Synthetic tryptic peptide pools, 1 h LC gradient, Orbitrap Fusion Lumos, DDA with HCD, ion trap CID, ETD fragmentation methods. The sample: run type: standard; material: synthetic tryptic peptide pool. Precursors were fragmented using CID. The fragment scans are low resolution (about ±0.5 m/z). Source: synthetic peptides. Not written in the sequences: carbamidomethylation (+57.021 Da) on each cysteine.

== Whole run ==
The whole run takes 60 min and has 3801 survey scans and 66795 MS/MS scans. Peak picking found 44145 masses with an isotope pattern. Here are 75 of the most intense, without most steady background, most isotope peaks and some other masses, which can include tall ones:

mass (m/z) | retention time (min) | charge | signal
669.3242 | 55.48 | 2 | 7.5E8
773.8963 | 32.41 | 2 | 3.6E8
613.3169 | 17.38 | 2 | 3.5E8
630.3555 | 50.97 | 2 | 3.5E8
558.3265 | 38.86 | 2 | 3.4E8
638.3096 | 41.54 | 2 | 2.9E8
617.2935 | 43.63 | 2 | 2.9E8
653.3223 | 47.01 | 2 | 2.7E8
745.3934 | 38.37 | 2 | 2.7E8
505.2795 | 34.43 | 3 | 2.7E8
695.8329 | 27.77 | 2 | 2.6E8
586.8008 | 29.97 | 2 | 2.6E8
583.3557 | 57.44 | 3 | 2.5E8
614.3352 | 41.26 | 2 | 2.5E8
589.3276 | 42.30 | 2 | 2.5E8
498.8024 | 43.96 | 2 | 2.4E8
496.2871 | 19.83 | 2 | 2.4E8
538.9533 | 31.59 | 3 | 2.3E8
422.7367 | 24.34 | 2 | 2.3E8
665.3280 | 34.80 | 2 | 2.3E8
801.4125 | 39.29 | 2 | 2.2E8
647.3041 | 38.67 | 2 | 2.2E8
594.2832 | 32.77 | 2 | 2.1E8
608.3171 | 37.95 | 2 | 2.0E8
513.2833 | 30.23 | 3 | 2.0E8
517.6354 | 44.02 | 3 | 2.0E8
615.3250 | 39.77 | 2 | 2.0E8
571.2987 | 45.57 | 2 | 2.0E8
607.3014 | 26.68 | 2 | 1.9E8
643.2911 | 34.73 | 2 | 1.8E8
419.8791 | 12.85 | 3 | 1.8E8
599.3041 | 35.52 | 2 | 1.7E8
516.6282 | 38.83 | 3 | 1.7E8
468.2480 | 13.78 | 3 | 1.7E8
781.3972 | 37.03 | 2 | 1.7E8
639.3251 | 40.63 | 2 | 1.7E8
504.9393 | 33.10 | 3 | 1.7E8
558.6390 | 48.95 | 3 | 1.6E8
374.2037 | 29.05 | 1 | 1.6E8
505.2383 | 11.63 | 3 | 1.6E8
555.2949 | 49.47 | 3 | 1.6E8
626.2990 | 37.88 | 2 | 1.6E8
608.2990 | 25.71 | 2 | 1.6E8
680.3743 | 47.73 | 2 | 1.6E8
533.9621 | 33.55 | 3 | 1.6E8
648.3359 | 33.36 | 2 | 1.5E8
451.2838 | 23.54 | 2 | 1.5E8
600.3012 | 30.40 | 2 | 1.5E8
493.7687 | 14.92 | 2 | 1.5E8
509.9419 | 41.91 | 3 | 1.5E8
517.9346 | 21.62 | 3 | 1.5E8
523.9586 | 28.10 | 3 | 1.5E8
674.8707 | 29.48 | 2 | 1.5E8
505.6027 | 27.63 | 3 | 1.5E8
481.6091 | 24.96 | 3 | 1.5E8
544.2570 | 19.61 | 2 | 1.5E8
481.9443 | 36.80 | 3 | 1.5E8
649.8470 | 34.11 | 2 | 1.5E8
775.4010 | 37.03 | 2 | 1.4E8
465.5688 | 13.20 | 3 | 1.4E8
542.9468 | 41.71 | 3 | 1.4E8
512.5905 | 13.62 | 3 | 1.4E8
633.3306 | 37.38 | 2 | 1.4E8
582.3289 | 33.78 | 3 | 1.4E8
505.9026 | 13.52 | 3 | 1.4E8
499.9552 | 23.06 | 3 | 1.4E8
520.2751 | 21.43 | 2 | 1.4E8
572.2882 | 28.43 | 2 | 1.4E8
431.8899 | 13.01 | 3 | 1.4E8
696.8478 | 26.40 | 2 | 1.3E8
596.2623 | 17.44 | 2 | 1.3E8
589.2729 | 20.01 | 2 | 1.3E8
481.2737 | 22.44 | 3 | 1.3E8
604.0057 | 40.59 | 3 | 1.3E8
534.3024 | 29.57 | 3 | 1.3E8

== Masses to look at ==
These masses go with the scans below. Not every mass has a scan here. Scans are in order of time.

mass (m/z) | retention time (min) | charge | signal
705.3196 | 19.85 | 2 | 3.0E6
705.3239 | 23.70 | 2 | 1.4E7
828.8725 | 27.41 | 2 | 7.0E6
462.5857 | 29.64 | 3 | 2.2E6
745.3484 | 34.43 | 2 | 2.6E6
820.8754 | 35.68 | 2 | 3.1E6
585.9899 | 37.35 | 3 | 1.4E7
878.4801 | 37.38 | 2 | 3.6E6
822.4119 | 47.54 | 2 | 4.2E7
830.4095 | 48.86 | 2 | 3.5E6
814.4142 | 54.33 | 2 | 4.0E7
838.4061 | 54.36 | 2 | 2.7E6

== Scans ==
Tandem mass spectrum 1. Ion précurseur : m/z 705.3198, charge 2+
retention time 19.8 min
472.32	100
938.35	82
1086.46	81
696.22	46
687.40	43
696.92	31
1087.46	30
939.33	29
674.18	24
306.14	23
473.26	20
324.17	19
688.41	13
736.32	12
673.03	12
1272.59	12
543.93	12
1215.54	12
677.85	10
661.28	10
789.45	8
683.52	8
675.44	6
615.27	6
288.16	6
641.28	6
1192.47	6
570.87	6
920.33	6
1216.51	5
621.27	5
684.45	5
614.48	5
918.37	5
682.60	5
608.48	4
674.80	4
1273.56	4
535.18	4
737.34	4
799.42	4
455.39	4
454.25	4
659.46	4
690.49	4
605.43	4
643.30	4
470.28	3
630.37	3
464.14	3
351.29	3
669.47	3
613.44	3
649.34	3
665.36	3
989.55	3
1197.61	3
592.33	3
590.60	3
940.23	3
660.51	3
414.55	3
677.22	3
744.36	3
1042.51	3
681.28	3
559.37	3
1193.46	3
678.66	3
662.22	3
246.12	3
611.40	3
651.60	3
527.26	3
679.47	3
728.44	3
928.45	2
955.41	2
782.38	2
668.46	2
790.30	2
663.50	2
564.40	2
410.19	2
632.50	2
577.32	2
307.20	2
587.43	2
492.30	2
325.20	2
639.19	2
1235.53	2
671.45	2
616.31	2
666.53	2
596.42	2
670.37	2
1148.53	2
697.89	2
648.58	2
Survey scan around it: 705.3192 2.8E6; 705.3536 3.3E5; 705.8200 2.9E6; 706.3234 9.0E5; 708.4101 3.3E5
Candidates: {"GHEPAEDSDPLSR": 0.99}
Peak annotations: b3-H2O (306.14), b3 (324.17), y4-H2O (454.25), a5 (464.14), y4 (472.32), y4 isotope (473.26), b5 (492.30), y10(2+) (543.93), y5 (587.43), b6 (621.27), y6 (674.18), precursor-H2O(2+) (696.22), b7 (736.32), b7 isotope (737.34), y7 (789.45), y7 isotope (790.30), y8 (918.37), b9-H2O (920.33), b9 (938.35), b9 isotope (939.33), y9 (989.55), y10 (1086.46), y10 isotope (1087.46), b11 (1148.53), y11-H2O (1197.61), y11 (1215.54), y11 isotope (1216.51), b12 (1235.53)

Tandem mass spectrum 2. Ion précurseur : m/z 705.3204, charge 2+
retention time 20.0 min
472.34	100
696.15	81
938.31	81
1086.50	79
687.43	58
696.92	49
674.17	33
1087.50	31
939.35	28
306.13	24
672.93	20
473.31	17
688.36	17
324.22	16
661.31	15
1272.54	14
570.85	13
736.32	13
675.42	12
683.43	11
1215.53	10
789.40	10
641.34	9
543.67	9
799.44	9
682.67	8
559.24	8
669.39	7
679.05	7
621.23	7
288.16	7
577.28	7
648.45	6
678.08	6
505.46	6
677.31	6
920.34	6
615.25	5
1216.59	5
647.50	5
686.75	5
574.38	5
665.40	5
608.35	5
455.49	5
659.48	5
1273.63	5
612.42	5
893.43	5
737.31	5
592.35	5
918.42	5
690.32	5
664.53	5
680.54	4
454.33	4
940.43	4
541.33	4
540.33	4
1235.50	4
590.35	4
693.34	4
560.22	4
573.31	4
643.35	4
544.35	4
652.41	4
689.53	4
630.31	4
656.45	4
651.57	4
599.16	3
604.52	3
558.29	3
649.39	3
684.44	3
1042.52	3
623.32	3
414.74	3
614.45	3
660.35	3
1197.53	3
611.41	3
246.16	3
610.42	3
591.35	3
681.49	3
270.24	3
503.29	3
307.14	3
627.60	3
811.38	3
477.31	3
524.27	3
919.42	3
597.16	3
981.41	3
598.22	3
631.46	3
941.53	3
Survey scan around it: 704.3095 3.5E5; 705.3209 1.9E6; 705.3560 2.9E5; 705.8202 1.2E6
Same precursor as scan 1 and at about the same time. The peaks in common include scan 1's b12, y4, y6, y7, y8, y10, y10(2+) and y11.
Candidates: {"GHEPAEDSDPLSR": 0.99}
Peak annotations: b3-H2O (306.13), b3 (324.22), y4-H2O (454.33), y4 (472.34), y4 isotope (473.31), y10(2+) (543.67), b6 (621.23), y6 (674.17), precursor-H2O(2+) (696.15), b7 (736.32), b7 isotope (737.31), y7 (789.40), y8 (918.42), y8 isotope (919.42), b9-H2O (920.34), b9 (938.31), b9 isotope (939.35), y10 (1086.50), y10 isotope (1087.50), y11-H2O (1197.53), y11 (1215.53), y11 isotope (1216.59), b12 (1235.50)

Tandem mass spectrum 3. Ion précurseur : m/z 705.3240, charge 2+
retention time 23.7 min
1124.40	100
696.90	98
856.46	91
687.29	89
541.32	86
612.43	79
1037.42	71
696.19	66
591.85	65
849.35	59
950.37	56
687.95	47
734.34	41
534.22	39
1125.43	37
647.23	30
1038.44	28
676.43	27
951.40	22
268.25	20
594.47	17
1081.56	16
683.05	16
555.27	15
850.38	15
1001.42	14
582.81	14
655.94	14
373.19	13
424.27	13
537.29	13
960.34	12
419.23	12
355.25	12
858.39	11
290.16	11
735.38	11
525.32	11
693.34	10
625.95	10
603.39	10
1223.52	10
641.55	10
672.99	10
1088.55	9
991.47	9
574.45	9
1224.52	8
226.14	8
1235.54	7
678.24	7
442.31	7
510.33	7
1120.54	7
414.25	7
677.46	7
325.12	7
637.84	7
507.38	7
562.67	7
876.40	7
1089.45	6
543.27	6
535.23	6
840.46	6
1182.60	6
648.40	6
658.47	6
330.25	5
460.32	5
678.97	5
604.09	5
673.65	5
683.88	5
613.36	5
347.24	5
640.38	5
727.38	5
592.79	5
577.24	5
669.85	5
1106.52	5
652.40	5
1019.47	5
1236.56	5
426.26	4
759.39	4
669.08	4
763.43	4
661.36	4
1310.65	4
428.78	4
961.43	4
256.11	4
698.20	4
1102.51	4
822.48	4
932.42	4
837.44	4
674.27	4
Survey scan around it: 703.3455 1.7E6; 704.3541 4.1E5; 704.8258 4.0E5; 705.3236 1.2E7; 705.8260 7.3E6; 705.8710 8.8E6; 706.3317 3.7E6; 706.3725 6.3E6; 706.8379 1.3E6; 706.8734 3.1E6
Candidates: {"VSVSSTDSLDEDR": 0.99}
Peak annotations: b3-H2O (268.25), y2 (290.16), b4-H2O (355.25), b4 (373.19), y3 (419.23), b5-H2O (442.31), b5 (460.32), y4 (534.22), y4 isotope (535.23), b6-H2O (543.27), y11-H2O(2+) (603.39), y11(2+) (612.43), y5 (647.23), y12(2+) (655.94), b7 (676.43), b7 isotope (677.46), precursor-H2O(2+) (696.19), y6 (734.34), y6 isotope (735.38), b8 (763.43), y7 (849.35), y7 isotope (850.38), b9-H2O (858.39), b9 (876.40), y8-H2O (932.42), y8 (950.37), y8 isotope (951.40), b10 (991.47), y9-H2O (1019.47), y9 (1037.42), y9 isotope (1038.44), b11-H2O (1102.51), y10-H2O (1106.52), b11 (1120.54), y10 (1124.40), y10 isotope (1125.43), y11 (1223.52), y11 isotope (1224.52), b12 (1235.54), b12 isotope (1236.56), y12 (1310.65)

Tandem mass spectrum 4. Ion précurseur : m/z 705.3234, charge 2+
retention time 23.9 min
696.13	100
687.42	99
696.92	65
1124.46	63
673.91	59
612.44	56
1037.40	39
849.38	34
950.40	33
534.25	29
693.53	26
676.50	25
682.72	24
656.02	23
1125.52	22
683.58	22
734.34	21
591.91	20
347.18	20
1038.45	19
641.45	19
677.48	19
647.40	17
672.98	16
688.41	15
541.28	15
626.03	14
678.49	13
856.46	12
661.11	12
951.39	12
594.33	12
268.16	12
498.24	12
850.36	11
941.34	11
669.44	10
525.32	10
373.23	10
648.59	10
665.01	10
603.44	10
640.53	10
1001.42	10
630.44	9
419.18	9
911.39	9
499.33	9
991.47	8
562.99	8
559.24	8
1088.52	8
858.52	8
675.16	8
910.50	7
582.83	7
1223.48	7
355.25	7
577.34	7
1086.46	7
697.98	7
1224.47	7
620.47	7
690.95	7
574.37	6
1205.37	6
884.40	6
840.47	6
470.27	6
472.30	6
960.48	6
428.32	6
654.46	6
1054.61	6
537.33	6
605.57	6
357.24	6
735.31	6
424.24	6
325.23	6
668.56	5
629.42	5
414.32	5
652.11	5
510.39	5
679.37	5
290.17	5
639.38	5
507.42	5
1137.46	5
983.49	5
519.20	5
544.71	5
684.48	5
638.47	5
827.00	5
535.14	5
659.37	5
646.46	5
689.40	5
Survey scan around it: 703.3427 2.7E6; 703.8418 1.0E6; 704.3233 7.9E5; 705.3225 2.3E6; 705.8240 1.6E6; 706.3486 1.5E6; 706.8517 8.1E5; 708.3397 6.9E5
Same precursor as scan 3 and at about the same time. Recurring here: scan 3's y6, y7, y8, y9, y10, y11, y11(2+) and y12(2+).
Candidates: {"VSVSSTDSLDEDR": 0.99}
Peak annotations: b3-H2O (268.16), y2 (290.17), b4-H2O (355.25), b4 (373.23), y3 (419.18), y9(2+) (519.20), y4 (534.25), y4 isotope (535.14), y10(2+) (562.99), y11(2+) (612.44), y5 (647.40), y12(2+) (656.02), precursor-H2O(2+) (696.13), y6 (734.34), y6 isotope (735.31), y7 (849.38), y7 isotope (850.36), b9-H2O (858.52), y8 (950.40), y8 isotope (951.39), b10 (991.47), y9 (1037.40), y9 isotope (1038.45), y10 (1124.46), y10 isotope (1125.52), y11 (1223.48), y11 isotope (1224.47)

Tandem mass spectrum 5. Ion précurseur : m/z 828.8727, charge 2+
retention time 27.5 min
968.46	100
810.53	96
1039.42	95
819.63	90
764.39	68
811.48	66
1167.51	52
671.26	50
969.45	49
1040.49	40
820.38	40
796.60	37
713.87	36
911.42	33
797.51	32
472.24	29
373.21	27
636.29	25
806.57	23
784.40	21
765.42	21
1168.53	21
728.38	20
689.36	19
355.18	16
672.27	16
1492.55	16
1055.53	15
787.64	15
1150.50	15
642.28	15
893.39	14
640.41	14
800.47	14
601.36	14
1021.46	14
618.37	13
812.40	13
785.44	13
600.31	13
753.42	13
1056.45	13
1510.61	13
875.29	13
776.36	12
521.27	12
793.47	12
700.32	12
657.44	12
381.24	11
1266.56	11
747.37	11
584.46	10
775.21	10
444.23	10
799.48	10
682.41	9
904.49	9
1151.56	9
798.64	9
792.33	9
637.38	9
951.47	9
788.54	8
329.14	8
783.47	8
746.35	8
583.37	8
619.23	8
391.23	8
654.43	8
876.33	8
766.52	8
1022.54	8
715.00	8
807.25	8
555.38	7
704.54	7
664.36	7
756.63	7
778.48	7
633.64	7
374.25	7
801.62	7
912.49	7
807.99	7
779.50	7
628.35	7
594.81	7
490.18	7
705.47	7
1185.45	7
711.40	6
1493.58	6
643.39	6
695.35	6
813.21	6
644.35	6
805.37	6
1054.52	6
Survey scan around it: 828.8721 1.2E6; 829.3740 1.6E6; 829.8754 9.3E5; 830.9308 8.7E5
Candidates: {"ETCVQAGFQDM(ox)NIK": 0.99}
Peak annotations: b3-H2O (373.21), y3 (374.25), b3 (391.23), b4-H2O (472.24), b4 (490.18), y4 (521.27), y10(2+) (584.46), b5-H2O (600.31), b5 or y5-H2O (618.37), y5 (636.29), y5 isotope (637.38), b6-H2O (671.26), b6 (689.36), y12(2+) (713.87), b7-H2O (728.38), b7 (746.35), y6-NH3 (747.37), y6 (764.39), y6 isotope (765.42), precursor-H2O(2+) (819.63), b8-H2O (875.29), b8 (893.39), y7 (911.42), y7 isotope (912.49), y8-NH3 (951.47), y8 (968.46), y8 isotope (969.45), b9 (1021.46), y9 (1039.42), y9 isotope (1040.49), y10-NH3 (1150.50), y10-NH3 isotope (1151.56), y10 (1167.51), y10 isotope (1168.53), y11 (1266.56), b13-H2O (1492.55), b13 (1510.61)

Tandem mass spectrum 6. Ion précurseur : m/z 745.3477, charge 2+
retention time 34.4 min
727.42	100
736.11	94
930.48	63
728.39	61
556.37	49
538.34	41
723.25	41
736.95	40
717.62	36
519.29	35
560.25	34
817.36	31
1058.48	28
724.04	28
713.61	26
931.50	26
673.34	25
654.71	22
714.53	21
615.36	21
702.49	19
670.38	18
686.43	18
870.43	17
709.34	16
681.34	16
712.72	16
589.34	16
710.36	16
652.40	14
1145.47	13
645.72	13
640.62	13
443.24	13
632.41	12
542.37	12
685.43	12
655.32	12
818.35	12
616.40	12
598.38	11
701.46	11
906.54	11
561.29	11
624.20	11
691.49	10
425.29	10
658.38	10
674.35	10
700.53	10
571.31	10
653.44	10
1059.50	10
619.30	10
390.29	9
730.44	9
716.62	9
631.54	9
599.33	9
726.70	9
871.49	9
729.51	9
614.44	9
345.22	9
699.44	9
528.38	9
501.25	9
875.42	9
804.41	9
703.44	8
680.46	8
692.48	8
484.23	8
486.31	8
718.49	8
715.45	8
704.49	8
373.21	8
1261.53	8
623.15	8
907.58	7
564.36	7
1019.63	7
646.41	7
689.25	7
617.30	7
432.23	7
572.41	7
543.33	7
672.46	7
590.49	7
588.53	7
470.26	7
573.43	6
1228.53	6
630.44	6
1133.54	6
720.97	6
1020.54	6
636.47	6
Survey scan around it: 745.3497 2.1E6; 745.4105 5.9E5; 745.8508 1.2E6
Candidates: {"VEKEEAMIQSYY": 0.99}
Peak annotations: y2 (345.22), y3 (432.23), b4 (486.31), y4 (560.25), y4 isotope (561.29), b5-NH3 (598.38), b5 (615.36), y10(2+) (631.54), y5-H2O (655.32), y5 (673.34), y5 isotope (674.35), b6 (686.43), precursor-H2O(2+) (736.11), y6 (804.41), b7 (817.36), b7 isotope (818.35), y7 (875.42), b8 (930.48), b8 isotope (931.50), b9 (1058.48), b9 isotope (1059.50), y9 (1133.54), b10 (1145.47), y10 (1261.53)

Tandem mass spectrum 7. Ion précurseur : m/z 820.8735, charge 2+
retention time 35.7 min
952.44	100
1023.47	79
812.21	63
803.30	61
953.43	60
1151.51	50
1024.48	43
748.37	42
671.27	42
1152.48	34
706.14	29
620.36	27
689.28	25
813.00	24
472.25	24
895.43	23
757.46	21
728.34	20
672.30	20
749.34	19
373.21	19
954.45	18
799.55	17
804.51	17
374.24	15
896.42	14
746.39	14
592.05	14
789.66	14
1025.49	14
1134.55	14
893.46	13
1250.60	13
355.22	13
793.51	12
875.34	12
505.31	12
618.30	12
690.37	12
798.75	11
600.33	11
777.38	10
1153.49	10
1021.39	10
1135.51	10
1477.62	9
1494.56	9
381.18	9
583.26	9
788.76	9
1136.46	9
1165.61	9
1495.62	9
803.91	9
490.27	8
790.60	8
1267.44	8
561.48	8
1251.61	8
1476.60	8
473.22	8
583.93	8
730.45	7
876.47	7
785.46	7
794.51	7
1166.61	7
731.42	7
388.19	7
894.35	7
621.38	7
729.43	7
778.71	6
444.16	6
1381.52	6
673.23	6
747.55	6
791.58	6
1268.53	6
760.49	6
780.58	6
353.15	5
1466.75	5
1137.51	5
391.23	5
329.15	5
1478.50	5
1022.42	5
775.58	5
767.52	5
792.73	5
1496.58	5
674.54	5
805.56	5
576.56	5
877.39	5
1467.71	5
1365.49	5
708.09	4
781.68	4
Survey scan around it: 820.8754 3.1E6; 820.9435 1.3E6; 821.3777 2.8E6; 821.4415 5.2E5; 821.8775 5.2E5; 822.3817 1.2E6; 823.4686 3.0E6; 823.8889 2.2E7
Against scan 5, the neutral mass is about 16.00 Da lighter. Shared peaks include scan 5's b3, b4, b6, b7, b8, b9 and y3. Shifted by that mass: scan 5's b13 to 1494.56, y4 to 505.31, y5 to 620.36, y6 to 748.37, y7 to 895.43.
Candidates: {"ETCVQAGFQDMNIK": 0.99}
Peak annotations: b3-H2O (373.21), y3 (374.24), b3 (391.23), b4-H2O (472.25), b4-H2O isotope (473.22), b4 (490.27), y4 (505.31), b5-H2O (600.33), b5 (618.30), y5 (620.36), y5 isotope (621.38), b6-H2O (671.27), b6 (689.28), b6 isotope (690.37), b7-H2O (728.34), b7 (746.39), b7 isotope (747.55), y6 (748.37), y6 isotope (749.34), precursor-H2O(2+) (812.21), b8-H2O (875.34), b8 (893.46), b8 isotope (894.35), y7 (895.43), y7 isotope (896.42), y8 (952.44), y8 isotope (953.43), b9 (1021.39), b9 isotope (1022.42), y9 (1023.47), y9 isotope (1024.48), y10-NH3 (1134.55), y10-NH3 isotope (1135.51), y10 (1151.51), y10 isotope (1152.48), y11 (1250.60), y11 isotope (1251.61), b11 (1267.44), b11 isotope (1268.53), b12 (1381.52), b13-H2O (1476.60), b13-NH3 (1477.62), b13-NH3 isotope (1478.50), b13 (1494.56), b13 isotope (1495.62)

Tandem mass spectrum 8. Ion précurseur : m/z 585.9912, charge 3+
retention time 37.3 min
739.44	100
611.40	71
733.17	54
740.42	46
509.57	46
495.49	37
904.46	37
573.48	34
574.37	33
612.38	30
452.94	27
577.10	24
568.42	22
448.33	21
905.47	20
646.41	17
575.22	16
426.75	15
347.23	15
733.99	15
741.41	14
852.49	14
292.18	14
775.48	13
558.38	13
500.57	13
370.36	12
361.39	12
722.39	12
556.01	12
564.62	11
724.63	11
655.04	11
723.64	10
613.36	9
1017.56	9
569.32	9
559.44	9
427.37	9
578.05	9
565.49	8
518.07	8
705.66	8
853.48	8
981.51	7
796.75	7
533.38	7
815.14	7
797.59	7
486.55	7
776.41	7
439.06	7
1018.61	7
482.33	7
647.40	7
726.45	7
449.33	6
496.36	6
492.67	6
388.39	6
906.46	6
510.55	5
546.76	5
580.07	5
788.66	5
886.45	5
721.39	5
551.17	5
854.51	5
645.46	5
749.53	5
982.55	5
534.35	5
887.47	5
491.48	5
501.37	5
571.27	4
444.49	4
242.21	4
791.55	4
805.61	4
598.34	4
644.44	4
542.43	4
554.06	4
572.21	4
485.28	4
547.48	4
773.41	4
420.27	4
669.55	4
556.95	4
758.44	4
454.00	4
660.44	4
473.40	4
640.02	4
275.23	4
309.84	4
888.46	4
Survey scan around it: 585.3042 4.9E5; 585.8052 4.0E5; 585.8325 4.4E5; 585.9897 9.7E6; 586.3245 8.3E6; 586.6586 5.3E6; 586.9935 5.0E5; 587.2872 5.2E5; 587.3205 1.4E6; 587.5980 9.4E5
Candidates: {"YQKLIEEIQYTSIK": 0.99}
Peak annotations: y2-H2O (242.21), b2 (292.18), y3 (347.23), y6(2+) (370.36), b3 (420.27), y7(2+) (426.75), y4 (448.33), y4 isotope (449.33), b7(2+) (452.94), b8(2+) (509.57), b4 (533.38), y9(2+) (556.01), b9(2+) (573.48), y5 (611.40), b5 (646.41), b5 isotope (647.40), b10(2+) (655.04), y6-H2O (721.39), y6-NH3 (722.39), y12(2+) (733.17), y6 (739.44), y6 isotope (740.42), b6-NH3 (758.44), b6 (775.48), b6 isotope (776.41), y7 (852.49), y7 isotope (853.48), b7 (904.46), b7 isotope (905.47), y8 (981.51), y8 isotope (982.55), b8 (1017.56), b8 isotope (1018.61)

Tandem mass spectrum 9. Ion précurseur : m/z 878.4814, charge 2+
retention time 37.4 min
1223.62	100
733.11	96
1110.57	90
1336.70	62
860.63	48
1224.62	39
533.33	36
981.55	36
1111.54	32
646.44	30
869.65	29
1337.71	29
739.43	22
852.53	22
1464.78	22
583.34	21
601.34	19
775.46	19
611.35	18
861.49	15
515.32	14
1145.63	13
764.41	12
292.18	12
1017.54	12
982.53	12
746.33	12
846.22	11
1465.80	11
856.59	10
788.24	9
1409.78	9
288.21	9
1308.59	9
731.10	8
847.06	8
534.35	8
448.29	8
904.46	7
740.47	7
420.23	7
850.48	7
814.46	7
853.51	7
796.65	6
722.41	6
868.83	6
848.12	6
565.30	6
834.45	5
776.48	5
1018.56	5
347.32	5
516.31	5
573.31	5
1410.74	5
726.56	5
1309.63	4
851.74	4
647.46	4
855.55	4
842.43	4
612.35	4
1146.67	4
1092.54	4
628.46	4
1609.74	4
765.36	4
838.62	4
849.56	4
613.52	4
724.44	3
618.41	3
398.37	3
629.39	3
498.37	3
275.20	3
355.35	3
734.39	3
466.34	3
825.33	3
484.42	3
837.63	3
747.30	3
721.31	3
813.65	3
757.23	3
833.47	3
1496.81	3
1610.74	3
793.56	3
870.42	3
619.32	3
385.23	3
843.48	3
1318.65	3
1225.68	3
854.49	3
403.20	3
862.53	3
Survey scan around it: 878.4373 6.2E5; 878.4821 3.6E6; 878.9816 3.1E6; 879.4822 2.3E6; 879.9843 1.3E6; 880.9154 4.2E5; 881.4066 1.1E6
The same neutral mass as scan 8, in a different charge state and at about the same time. The peaks in common include scan 8's b8, y3, y4, y5, y6, y7, y8 and y12(2+).
Candidates: {"YQKLIEEIQYTSIK": 0.99}
Peak annotations: b2-NH3 (275.20), b2 (292.18), y3 (347.32), b3-NH3 (403.20), b3 (420.23), y4 (448.29), b4-H2O (515.32), b4 (533.33), b4 isotope (534.35), y5 (611.35), a5 (618.41), b5-H2O (628.46), b5 (646.44), b5 isotope (647.46), y6-H2O (721.31), y6-NH3 (722.41), y12(2+) (733.11), y6 (739.43), y6 isotope (740.47), b6 (775.46), b6 isotope (776.48), y7-H2O (834.45), y7 (852.53), y7 isotope (853.51), precursor-H2O(2+) (869.65), b7 (904.46), y8 (981.55), y8 isotope (982.53), b8 (1017.54), b8 isotope (1018.56), y9-H2O (1092.54), y9 (1110.57), y9 isotope (1111.54), b9 (1145.63), b9 isotope (1146.67), y10 (1223.62), y10 isotope (1224.62), b10 (1308.59), b10 isotope (1309.63), y11-H2O (1318.65), y11 (1336.70), y11 isotope (1337.71), b11 (1409.78), b11 isotope (1410.74), y12 (1464.78), y12 isotope (1465.80), b12 (1496.81), b13 (1609.74), b13 isotope (1610.74)

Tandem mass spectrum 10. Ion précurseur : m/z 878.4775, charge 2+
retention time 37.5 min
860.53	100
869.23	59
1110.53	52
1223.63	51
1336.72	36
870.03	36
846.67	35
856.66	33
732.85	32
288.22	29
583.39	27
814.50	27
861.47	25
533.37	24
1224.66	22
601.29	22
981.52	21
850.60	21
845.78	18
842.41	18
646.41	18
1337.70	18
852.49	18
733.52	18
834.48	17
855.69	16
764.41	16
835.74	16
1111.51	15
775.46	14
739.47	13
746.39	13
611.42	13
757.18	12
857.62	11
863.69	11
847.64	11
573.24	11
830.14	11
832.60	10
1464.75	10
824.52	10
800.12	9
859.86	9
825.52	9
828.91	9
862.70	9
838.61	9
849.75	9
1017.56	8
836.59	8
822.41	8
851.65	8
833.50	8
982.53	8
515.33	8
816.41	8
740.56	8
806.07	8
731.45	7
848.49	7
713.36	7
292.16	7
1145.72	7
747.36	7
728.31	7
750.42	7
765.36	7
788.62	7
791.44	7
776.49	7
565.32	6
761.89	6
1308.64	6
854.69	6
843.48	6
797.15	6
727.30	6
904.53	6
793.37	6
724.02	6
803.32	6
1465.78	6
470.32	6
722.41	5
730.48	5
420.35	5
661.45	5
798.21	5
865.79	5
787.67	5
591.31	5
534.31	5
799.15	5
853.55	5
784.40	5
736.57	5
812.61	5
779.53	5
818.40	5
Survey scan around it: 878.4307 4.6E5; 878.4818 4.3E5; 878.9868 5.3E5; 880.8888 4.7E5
The same precursor as scan 9 and at about the same time. The peaks in common include scan 9's y6, y7, y8, y9, y10, y11, y12 and y12(2+).
Candidates: {"YQKLIEEIQYTSIK": 0.99}
Peak annotations: b2 (292.16), b3 (420.35), b4-H2O (515.33), b4 (533.37), b4 isotope (534.31), y5 (611.42), b5 (646.41), y6-NH3 (722.41), y12(2+) (732.85), y6 (739.47), y6 isotope (740.56), b6 (775.46), b6 isotope (776.49), y7-H2O (834.48), y7 (852.49), y7 isotope (853.55), precursor-H2O(2+) (869.23), b7 (904.53), y8 (981.52), y8 isotope (982.53), b8 (1017.56), y9 (1110.53), y9 isotope (1111.51), b9 (1145.72), y10 (1223.63), y10 isotope (1224.66), b10 (1308.64), y11 (1336.72), y11 isotope (1337.70), y12 (1464.75), y12 isotope (1465.78)

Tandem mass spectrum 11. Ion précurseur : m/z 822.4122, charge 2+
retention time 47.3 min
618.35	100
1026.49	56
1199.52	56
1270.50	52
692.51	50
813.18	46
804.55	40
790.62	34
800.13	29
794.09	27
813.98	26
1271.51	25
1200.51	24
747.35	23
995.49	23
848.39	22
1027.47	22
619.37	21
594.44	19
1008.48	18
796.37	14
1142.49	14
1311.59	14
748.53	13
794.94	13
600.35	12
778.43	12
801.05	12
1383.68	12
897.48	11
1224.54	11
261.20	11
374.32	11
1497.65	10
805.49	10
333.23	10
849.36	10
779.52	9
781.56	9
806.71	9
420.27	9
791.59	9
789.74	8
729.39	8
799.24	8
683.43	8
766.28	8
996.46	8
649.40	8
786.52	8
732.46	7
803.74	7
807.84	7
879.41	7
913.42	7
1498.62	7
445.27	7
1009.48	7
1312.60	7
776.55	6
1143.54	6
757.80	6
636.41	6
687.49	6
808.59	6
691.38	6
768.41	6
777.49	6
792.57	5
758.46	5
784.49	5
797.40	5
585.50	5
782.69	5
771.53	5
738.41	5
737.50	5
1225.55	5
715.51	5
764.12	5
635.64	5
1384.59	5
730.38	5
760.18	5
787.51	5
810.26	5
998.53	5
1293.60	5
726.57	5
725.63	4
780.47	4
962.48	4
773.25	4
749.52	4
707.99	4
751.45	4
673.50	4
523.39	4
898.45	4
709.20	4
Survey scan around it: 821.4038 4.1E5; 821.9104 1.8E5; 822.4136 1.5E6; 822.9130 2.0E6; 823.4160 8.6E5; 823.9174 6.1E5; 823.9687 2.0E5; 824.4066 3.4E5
Candidates: {"FLIAGM(ox)FTEPTSWK": 0.99}
Peak annotations: b2 (261.20), y2 (333.23), b3 (374.32), y3 (420.27), b4 (445.27), y10(2+) or y5-H2O (600.35), y5 (618.35), y5 isotope (619.37), b6 (649.40), y12(2+) (692.51), y6-H2O (729.39), y6 (747.35), y6 isotope (748.53), a7 (768.41), b7-H2O (778.43), b7 (796.37), b7 isotope (797.40), precursor-H2O(2+) (813.18), y7 (848.39), y7 isotope (849.36), b8-H2O (879.41), b8 (897.48), b8 isotope (898.45), y8 (995.49), y8 isotope (996.46), a9 (998.53), b9-H2O (1008.48), b9-H2O isotope (1009.48), b9 (1026.49), b9 isotope (1027.47), y9 (1142.49), y9 isotope (1143.54), y10 (1199.52), y10 isotope (1200.51), b11 (1224.54), b11 isotope (1225.55), y11 (1270.50), y11 isotope (1271.51), b12-H2O (1293.60), b12 (1311.59), b12 isotope (1312.60), y12 (1383.68), y12 isotope (1384.59), b13 (1497.65), b13 isotope (1498.62)

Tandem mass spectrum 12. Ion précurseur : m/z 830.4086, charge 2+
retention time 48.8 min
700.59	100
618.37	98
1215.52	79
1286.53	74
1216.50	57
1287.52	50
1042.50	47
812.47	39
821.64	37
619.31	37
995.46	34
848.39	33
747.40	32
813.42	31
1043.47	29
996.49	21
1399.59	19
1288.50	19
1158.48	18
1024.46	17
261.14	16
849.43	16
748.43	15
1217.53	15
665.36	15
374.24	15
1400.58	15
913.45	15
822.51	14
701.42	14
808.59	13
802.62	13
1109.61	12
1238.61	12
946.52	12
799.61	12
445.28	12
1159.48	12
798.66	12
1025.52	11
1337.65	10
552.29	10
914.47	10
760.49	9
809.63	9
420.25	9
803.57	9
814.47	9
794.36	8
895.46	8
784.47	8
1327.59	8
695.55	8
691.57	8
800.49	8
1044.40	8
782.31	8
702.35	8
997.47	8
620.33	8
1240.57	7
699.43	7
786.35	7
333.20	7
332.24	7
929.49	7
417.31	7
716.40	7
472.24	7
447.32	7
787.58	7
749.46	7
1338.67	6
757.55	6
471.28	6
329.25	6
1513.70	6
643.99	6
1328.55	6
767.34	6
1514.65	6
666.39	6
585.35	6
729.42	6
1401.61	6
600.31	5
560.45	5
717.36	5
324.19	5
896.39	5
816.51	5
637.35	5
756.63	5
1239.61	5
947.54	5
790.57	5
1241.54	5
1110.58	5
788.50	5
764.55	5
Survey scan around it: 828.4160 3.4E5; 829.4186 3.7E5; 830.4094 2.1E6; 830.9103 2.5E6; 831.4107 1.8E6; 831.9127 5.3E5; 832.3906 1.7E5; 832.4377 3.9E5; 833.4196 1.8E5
Against scan 11, this peptide measures about 15.99 Da heavier. Shared peaks include that scan's b3, b4, y2, y3, y5, y6, y7 and y8. Shifted by that mass: scan 11's b6 to 665.36, b7 to 812.47, b8 to 913.45, b9 to 1042.50, b11 to 1240.57.
Candidates: {"FLIAGM(diox)FTEPTSWK": 0.90}
Peak annotations: b2 (261.14), y2 (333.20), b3 (374.24), a4 (417.31), y3 (420.25), b4 (445.28), y5-H2O (600.31), y5 (618.37), y5 isotope (619.31), a6 (637.35), b6 (665.36), b6 isotope (666.39), y12(2+) (700.59), y6-H2O (729.42), y6 (747.40), y6 isotope (748.43), b7-H2O (794.36), b7 (812.47), precursor-H2O(2+) (821.64), y7 (848.39), y7 isotope (849.43), b8-H2O (895.46), b8-H2O isotope (896.39), b8 (913.45), b8 isotope (914.47), y8 (995.46), y8 isotope (996.49), b9-H2O (1024.46), b9-H2O isotope (1025.52), b9 (1042.50), b9 isotope (1043.47), y9 (1158.48), y9 isotope (1159.48), y10 (1215.52), y10 isotope (1216.50), b11 (1240.57), b11 isotope (1241.54), y11 (1286.53), y11 isotope (1287.52), b12 (1327.59), b12 isotope (1328.55), y12 (1399.59), y12 isotope (1400.58), b13 (1513.70), b13 isotope (1514.65)

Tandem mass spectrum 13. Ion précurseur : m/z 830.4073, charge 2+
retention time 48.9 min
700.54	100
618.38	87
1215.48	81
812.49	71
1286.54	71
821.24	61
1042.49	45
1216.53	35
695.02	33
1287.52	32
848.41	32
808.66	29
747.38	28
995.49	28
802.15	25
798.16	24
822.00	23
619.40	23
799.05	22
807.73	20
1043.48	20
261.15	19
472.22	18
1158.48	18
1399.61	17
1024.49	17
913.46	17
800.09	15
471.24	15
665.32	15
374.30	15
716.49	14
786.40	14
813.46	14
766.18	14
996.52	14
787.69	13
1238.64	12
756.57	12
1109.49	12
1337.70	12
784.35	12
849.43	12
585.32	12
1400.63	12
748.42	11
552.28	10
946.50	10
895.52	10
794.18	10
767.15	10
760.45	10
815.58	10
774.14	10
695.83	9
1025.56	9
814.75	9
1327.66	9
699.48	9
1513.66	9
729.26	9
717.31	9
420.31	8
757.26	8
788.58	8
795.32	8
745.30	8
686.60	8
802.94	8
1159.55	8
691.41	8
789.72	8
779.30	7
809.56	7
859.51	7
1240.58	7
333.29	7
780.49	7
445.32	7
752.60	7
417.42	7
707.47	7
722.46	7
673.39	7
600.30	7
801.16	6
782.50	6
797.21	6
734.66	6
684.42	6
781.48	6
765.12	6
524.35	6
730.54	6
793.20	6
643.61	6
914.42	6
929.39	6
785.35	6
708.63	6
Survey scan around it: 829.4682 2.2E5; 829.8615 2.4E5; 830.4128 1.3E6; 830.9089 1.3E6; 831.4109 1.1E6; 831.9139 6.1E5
The same precursor as scan 12 and at about the same time. Recurring here: scan 12's y6, y7, y8, y9, y10, y11, y12 and y12(2+).
Candidates: {"FLIAGM(diox)FTEPTSWK": 0.90}
Peak annotations: b2 (261.15), y2 (333.29), b3 (374.30), a4 (417.42), y3 (420.31), b4 (445.32), y5-H2O (600.30), y5 (618.38), y5 isotope (619.40), b6 (665.32), y12-H2O(2+) (691.41), y12(2+) (700.54), y6 (747.38), y6 isotope (748.42), a7 (784.35), b7 (812.49), b7 isotope (813.46), precursor-H2O(2+) (821.24), y7 (848.41), y7 isotope (849.43), b8-H2O (895.52), b8 (913.46), b8 isotope (914.42), y8 (995.49), y8 isotope (996.52), b9-H2O (1024.49), b9-H2O isotope (1025.56), b9 (1042.49), b9 isotope (1043.48), y9 (1158.48), y9 isotope (1159.55), y10 (1215.48), y10 isotope (1216.53), b11 (1240.58), y11 (1286.54), y11 isotope (1287.52), b12 (1327.66), y12 (1399.61), y12 isotope (1400.63), b13 (1513.66)

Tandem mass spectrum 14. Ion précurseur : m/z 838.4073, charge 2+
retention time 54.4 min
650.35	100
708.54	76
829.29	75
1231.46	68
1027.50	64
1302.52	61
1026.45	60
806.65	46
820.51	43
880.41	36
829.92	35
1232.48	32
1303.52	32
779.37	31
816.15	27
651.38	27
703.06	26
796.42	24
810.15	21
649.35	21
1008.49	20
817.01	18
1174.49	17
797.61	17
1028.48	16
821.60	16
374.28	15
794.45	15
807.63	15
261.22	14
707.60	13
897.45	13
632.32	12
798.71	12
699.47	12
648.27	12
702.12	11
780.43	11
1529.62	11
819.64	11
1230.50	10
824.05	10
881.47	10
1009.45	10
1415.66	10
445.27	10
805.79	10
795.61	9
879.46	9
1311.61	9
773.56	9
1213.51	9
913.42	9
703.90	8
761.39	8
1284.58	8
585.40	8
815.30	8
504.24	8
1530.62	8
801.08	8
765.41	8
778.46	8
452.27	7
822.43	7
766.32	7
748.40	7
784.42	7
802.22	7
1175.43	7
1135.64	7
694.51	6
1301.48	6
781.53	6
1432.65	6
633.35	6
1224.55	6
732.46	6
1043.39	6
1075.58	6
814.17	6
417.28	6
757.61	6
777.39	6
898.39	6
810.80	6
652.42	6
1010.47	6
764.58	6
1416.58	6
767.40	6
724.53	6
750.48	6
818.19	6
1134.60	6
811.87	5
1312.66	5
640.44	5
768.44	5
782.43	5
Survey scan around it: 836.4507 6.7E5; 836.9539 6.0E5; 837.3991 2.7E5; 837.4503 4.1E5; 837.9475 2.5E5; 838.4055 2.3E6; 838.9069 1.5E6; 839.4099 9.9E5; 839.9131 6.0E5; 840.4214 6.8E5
Against scan 12, the neutral mass is about 16.00 Da heavier. The peaks in common include scan 12's b2, b3 and b4. Moved by the same mass: that scan's b13 to 1529.62, y9 to 1174.49, y10 to 1231.46, y11 to 1302.52, y12 to 1415.66.
Candidates: {"FLIAGM(ox)FTEPTSW(diox)K": 0.90}
Peak annotations: b2 (261.22), b3 (374.28), a4 (417.28), b4 (445.27), y3 (452.27), y5-H2O or b6-NH3 (632.32), b6 (649.35), y5 (650.35), y5 isotope (651.38), y12-H2O(2+) (699.47), y12(2+) (708.54), y6-H2O (761.39), b7-H2O (778.46), y6 (779.37), y6 isotope (780.43), b7 (796.42), precursor-H2O(2+) (829.29), b8-H2O (879.46), y7 (880.41), y7 isotope (881.47), b8 (897.45), b8 isotope (898.39), b9-H2O (1008.49), b9 (1026.45), y8 (1027.50), y8 isotope (1028.48), y9 (1174.49), y9 isotope (1175.43), y10-H2O (1213.51), b11 (1224.55), y10 (1231.46), y10 isotope (1232.48), y11-H2O (1284.58), y11 (1302.52), y11 isotope (1303.52), b12 (1311.61), b12 isotope (1312.66), y12 (1415.66), y12 isotope (1416.58), b13 (1529.62), b13 isotope (1530.62)

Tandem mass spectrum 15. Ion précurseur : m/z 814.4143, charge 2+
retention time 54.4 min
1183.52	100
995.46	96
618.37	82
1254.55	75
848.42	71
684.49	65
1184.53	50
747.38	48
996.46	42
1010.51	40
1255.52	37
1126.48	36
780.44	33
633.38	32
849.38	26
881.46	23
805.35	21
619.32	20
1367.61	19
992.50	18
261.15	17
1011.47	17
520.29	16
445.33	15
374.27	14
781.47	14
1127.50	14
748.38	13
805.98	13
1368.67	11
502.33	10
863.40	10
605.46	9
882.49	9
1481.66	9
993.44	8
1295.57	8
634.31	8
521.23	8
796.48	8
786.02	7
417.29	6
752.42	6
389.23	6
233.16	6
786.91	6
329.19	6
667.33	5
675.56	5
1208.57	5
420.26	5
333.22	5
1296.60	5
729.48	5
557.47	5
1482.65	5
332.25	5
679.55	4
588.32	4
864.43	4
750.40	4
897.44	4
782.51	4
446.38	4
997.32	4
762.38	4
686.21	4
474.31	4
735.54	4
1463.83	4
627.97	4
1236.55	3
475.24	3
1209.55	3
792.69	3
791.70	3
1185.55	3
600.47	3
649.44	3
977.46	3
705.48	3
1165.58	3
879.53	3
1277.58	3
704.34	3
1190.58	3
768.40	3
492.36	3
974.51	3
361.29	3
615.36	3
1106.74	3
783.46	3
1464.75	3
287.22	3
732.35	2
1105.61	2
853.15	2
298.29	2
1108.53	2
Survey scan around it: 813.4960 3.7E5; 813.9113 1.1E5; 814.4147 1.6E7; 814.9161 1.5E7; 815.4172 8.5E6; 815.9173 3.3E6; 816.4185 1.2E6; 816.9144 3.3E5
Relative to scan 11, the neutral mass is about 16.00 Da lighter. The peaks in common include that scan's b3, b4, y2, y3, y5, y6, y7 and y8. Shifted by that mass: that scan's b6 to 633.38, b7 to 780.44, b8 to 881.46, b9 to 1010.51, b11 to 1208.57.
Candidates: {"FLIAGMFTEPTSWK": 0.99}
Peak annotations: a2 (233.16), b2 (261.15), y2 (333.22), b3 (374.27), a4 (417.29), y3 (420.26), b4 (445.33), b4 isotope (446.38), a5 (474.31), b5 (502.33), y4 (521.23), a6 (605.46), b6-H2O (615.36), y5 (618.37), y5 isotope (619.32), b6 (633.38), b6 isotope (634.31), y12(2+) (684.49), y6 (747.38), y6 isotope (748.38), a7 (752.42), b7-H2O (762.38), b7 (780.44), b7 isotope (781.47), precursor-H2O(2+) (805.35), y7 (848.42), y7 isotope (849.38), b8-H2O (863.40), b8-H2O isotope (864.43), b8 (881.46), b8 isotope (882.49), y8-H2O (977.46), b9-H2O (992.50), b9-H2O isotope (993.44), y8 (995.46), y8 isotope (996.46), b9 (1010.51), b9 isotope (1011.47), y9-H2O (1108.53), y9 (1126.48), y9 isotope (1127.50), y10-H2O (1165.58), y10 (1183.52), y10 isotope (1184.53), b11-H2O (1190.58), b11 (1208.57), b11 isotope (1209.55), y11-H2O (1236.55), y11 (1254.55), y11 isotope (1255.52), b12-H2O (1277.58), b12 (1295.57), b12 isotope (1296.60), y12 (1367.61), y12 isotope (1368.67), b13 (1481.66), b13 isotope (1482.65)

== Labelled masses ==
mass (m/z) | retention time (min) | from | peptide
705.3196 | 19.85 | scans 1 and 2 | GHEPAEDSDPLSR
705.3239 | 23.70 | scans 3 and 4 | VSVSSTDSLDEDR
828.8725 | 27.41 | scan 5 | ETCVQAGFQDM(ox)NIK
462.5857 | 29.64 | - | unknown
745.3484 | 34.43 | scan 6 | VEKEEAMIQSYY
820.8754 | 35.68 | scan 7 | ETCVQAGFQDMNIK
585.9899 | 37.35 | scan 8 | YQKLIEEIQYTSIK
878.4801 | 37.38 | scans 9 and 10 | YQKLIEEIQYTSIK
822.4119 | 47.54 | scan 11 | FLIAGM(ox)FTEPTSWK
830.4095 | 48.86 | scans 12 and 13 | FLIAGM(diox)FTEPTSWK
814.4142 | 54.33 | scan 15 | FLIAGMFTEPTSWK
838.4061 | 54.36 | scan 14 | FLIAGM(ox)FTEPTSW(diox)K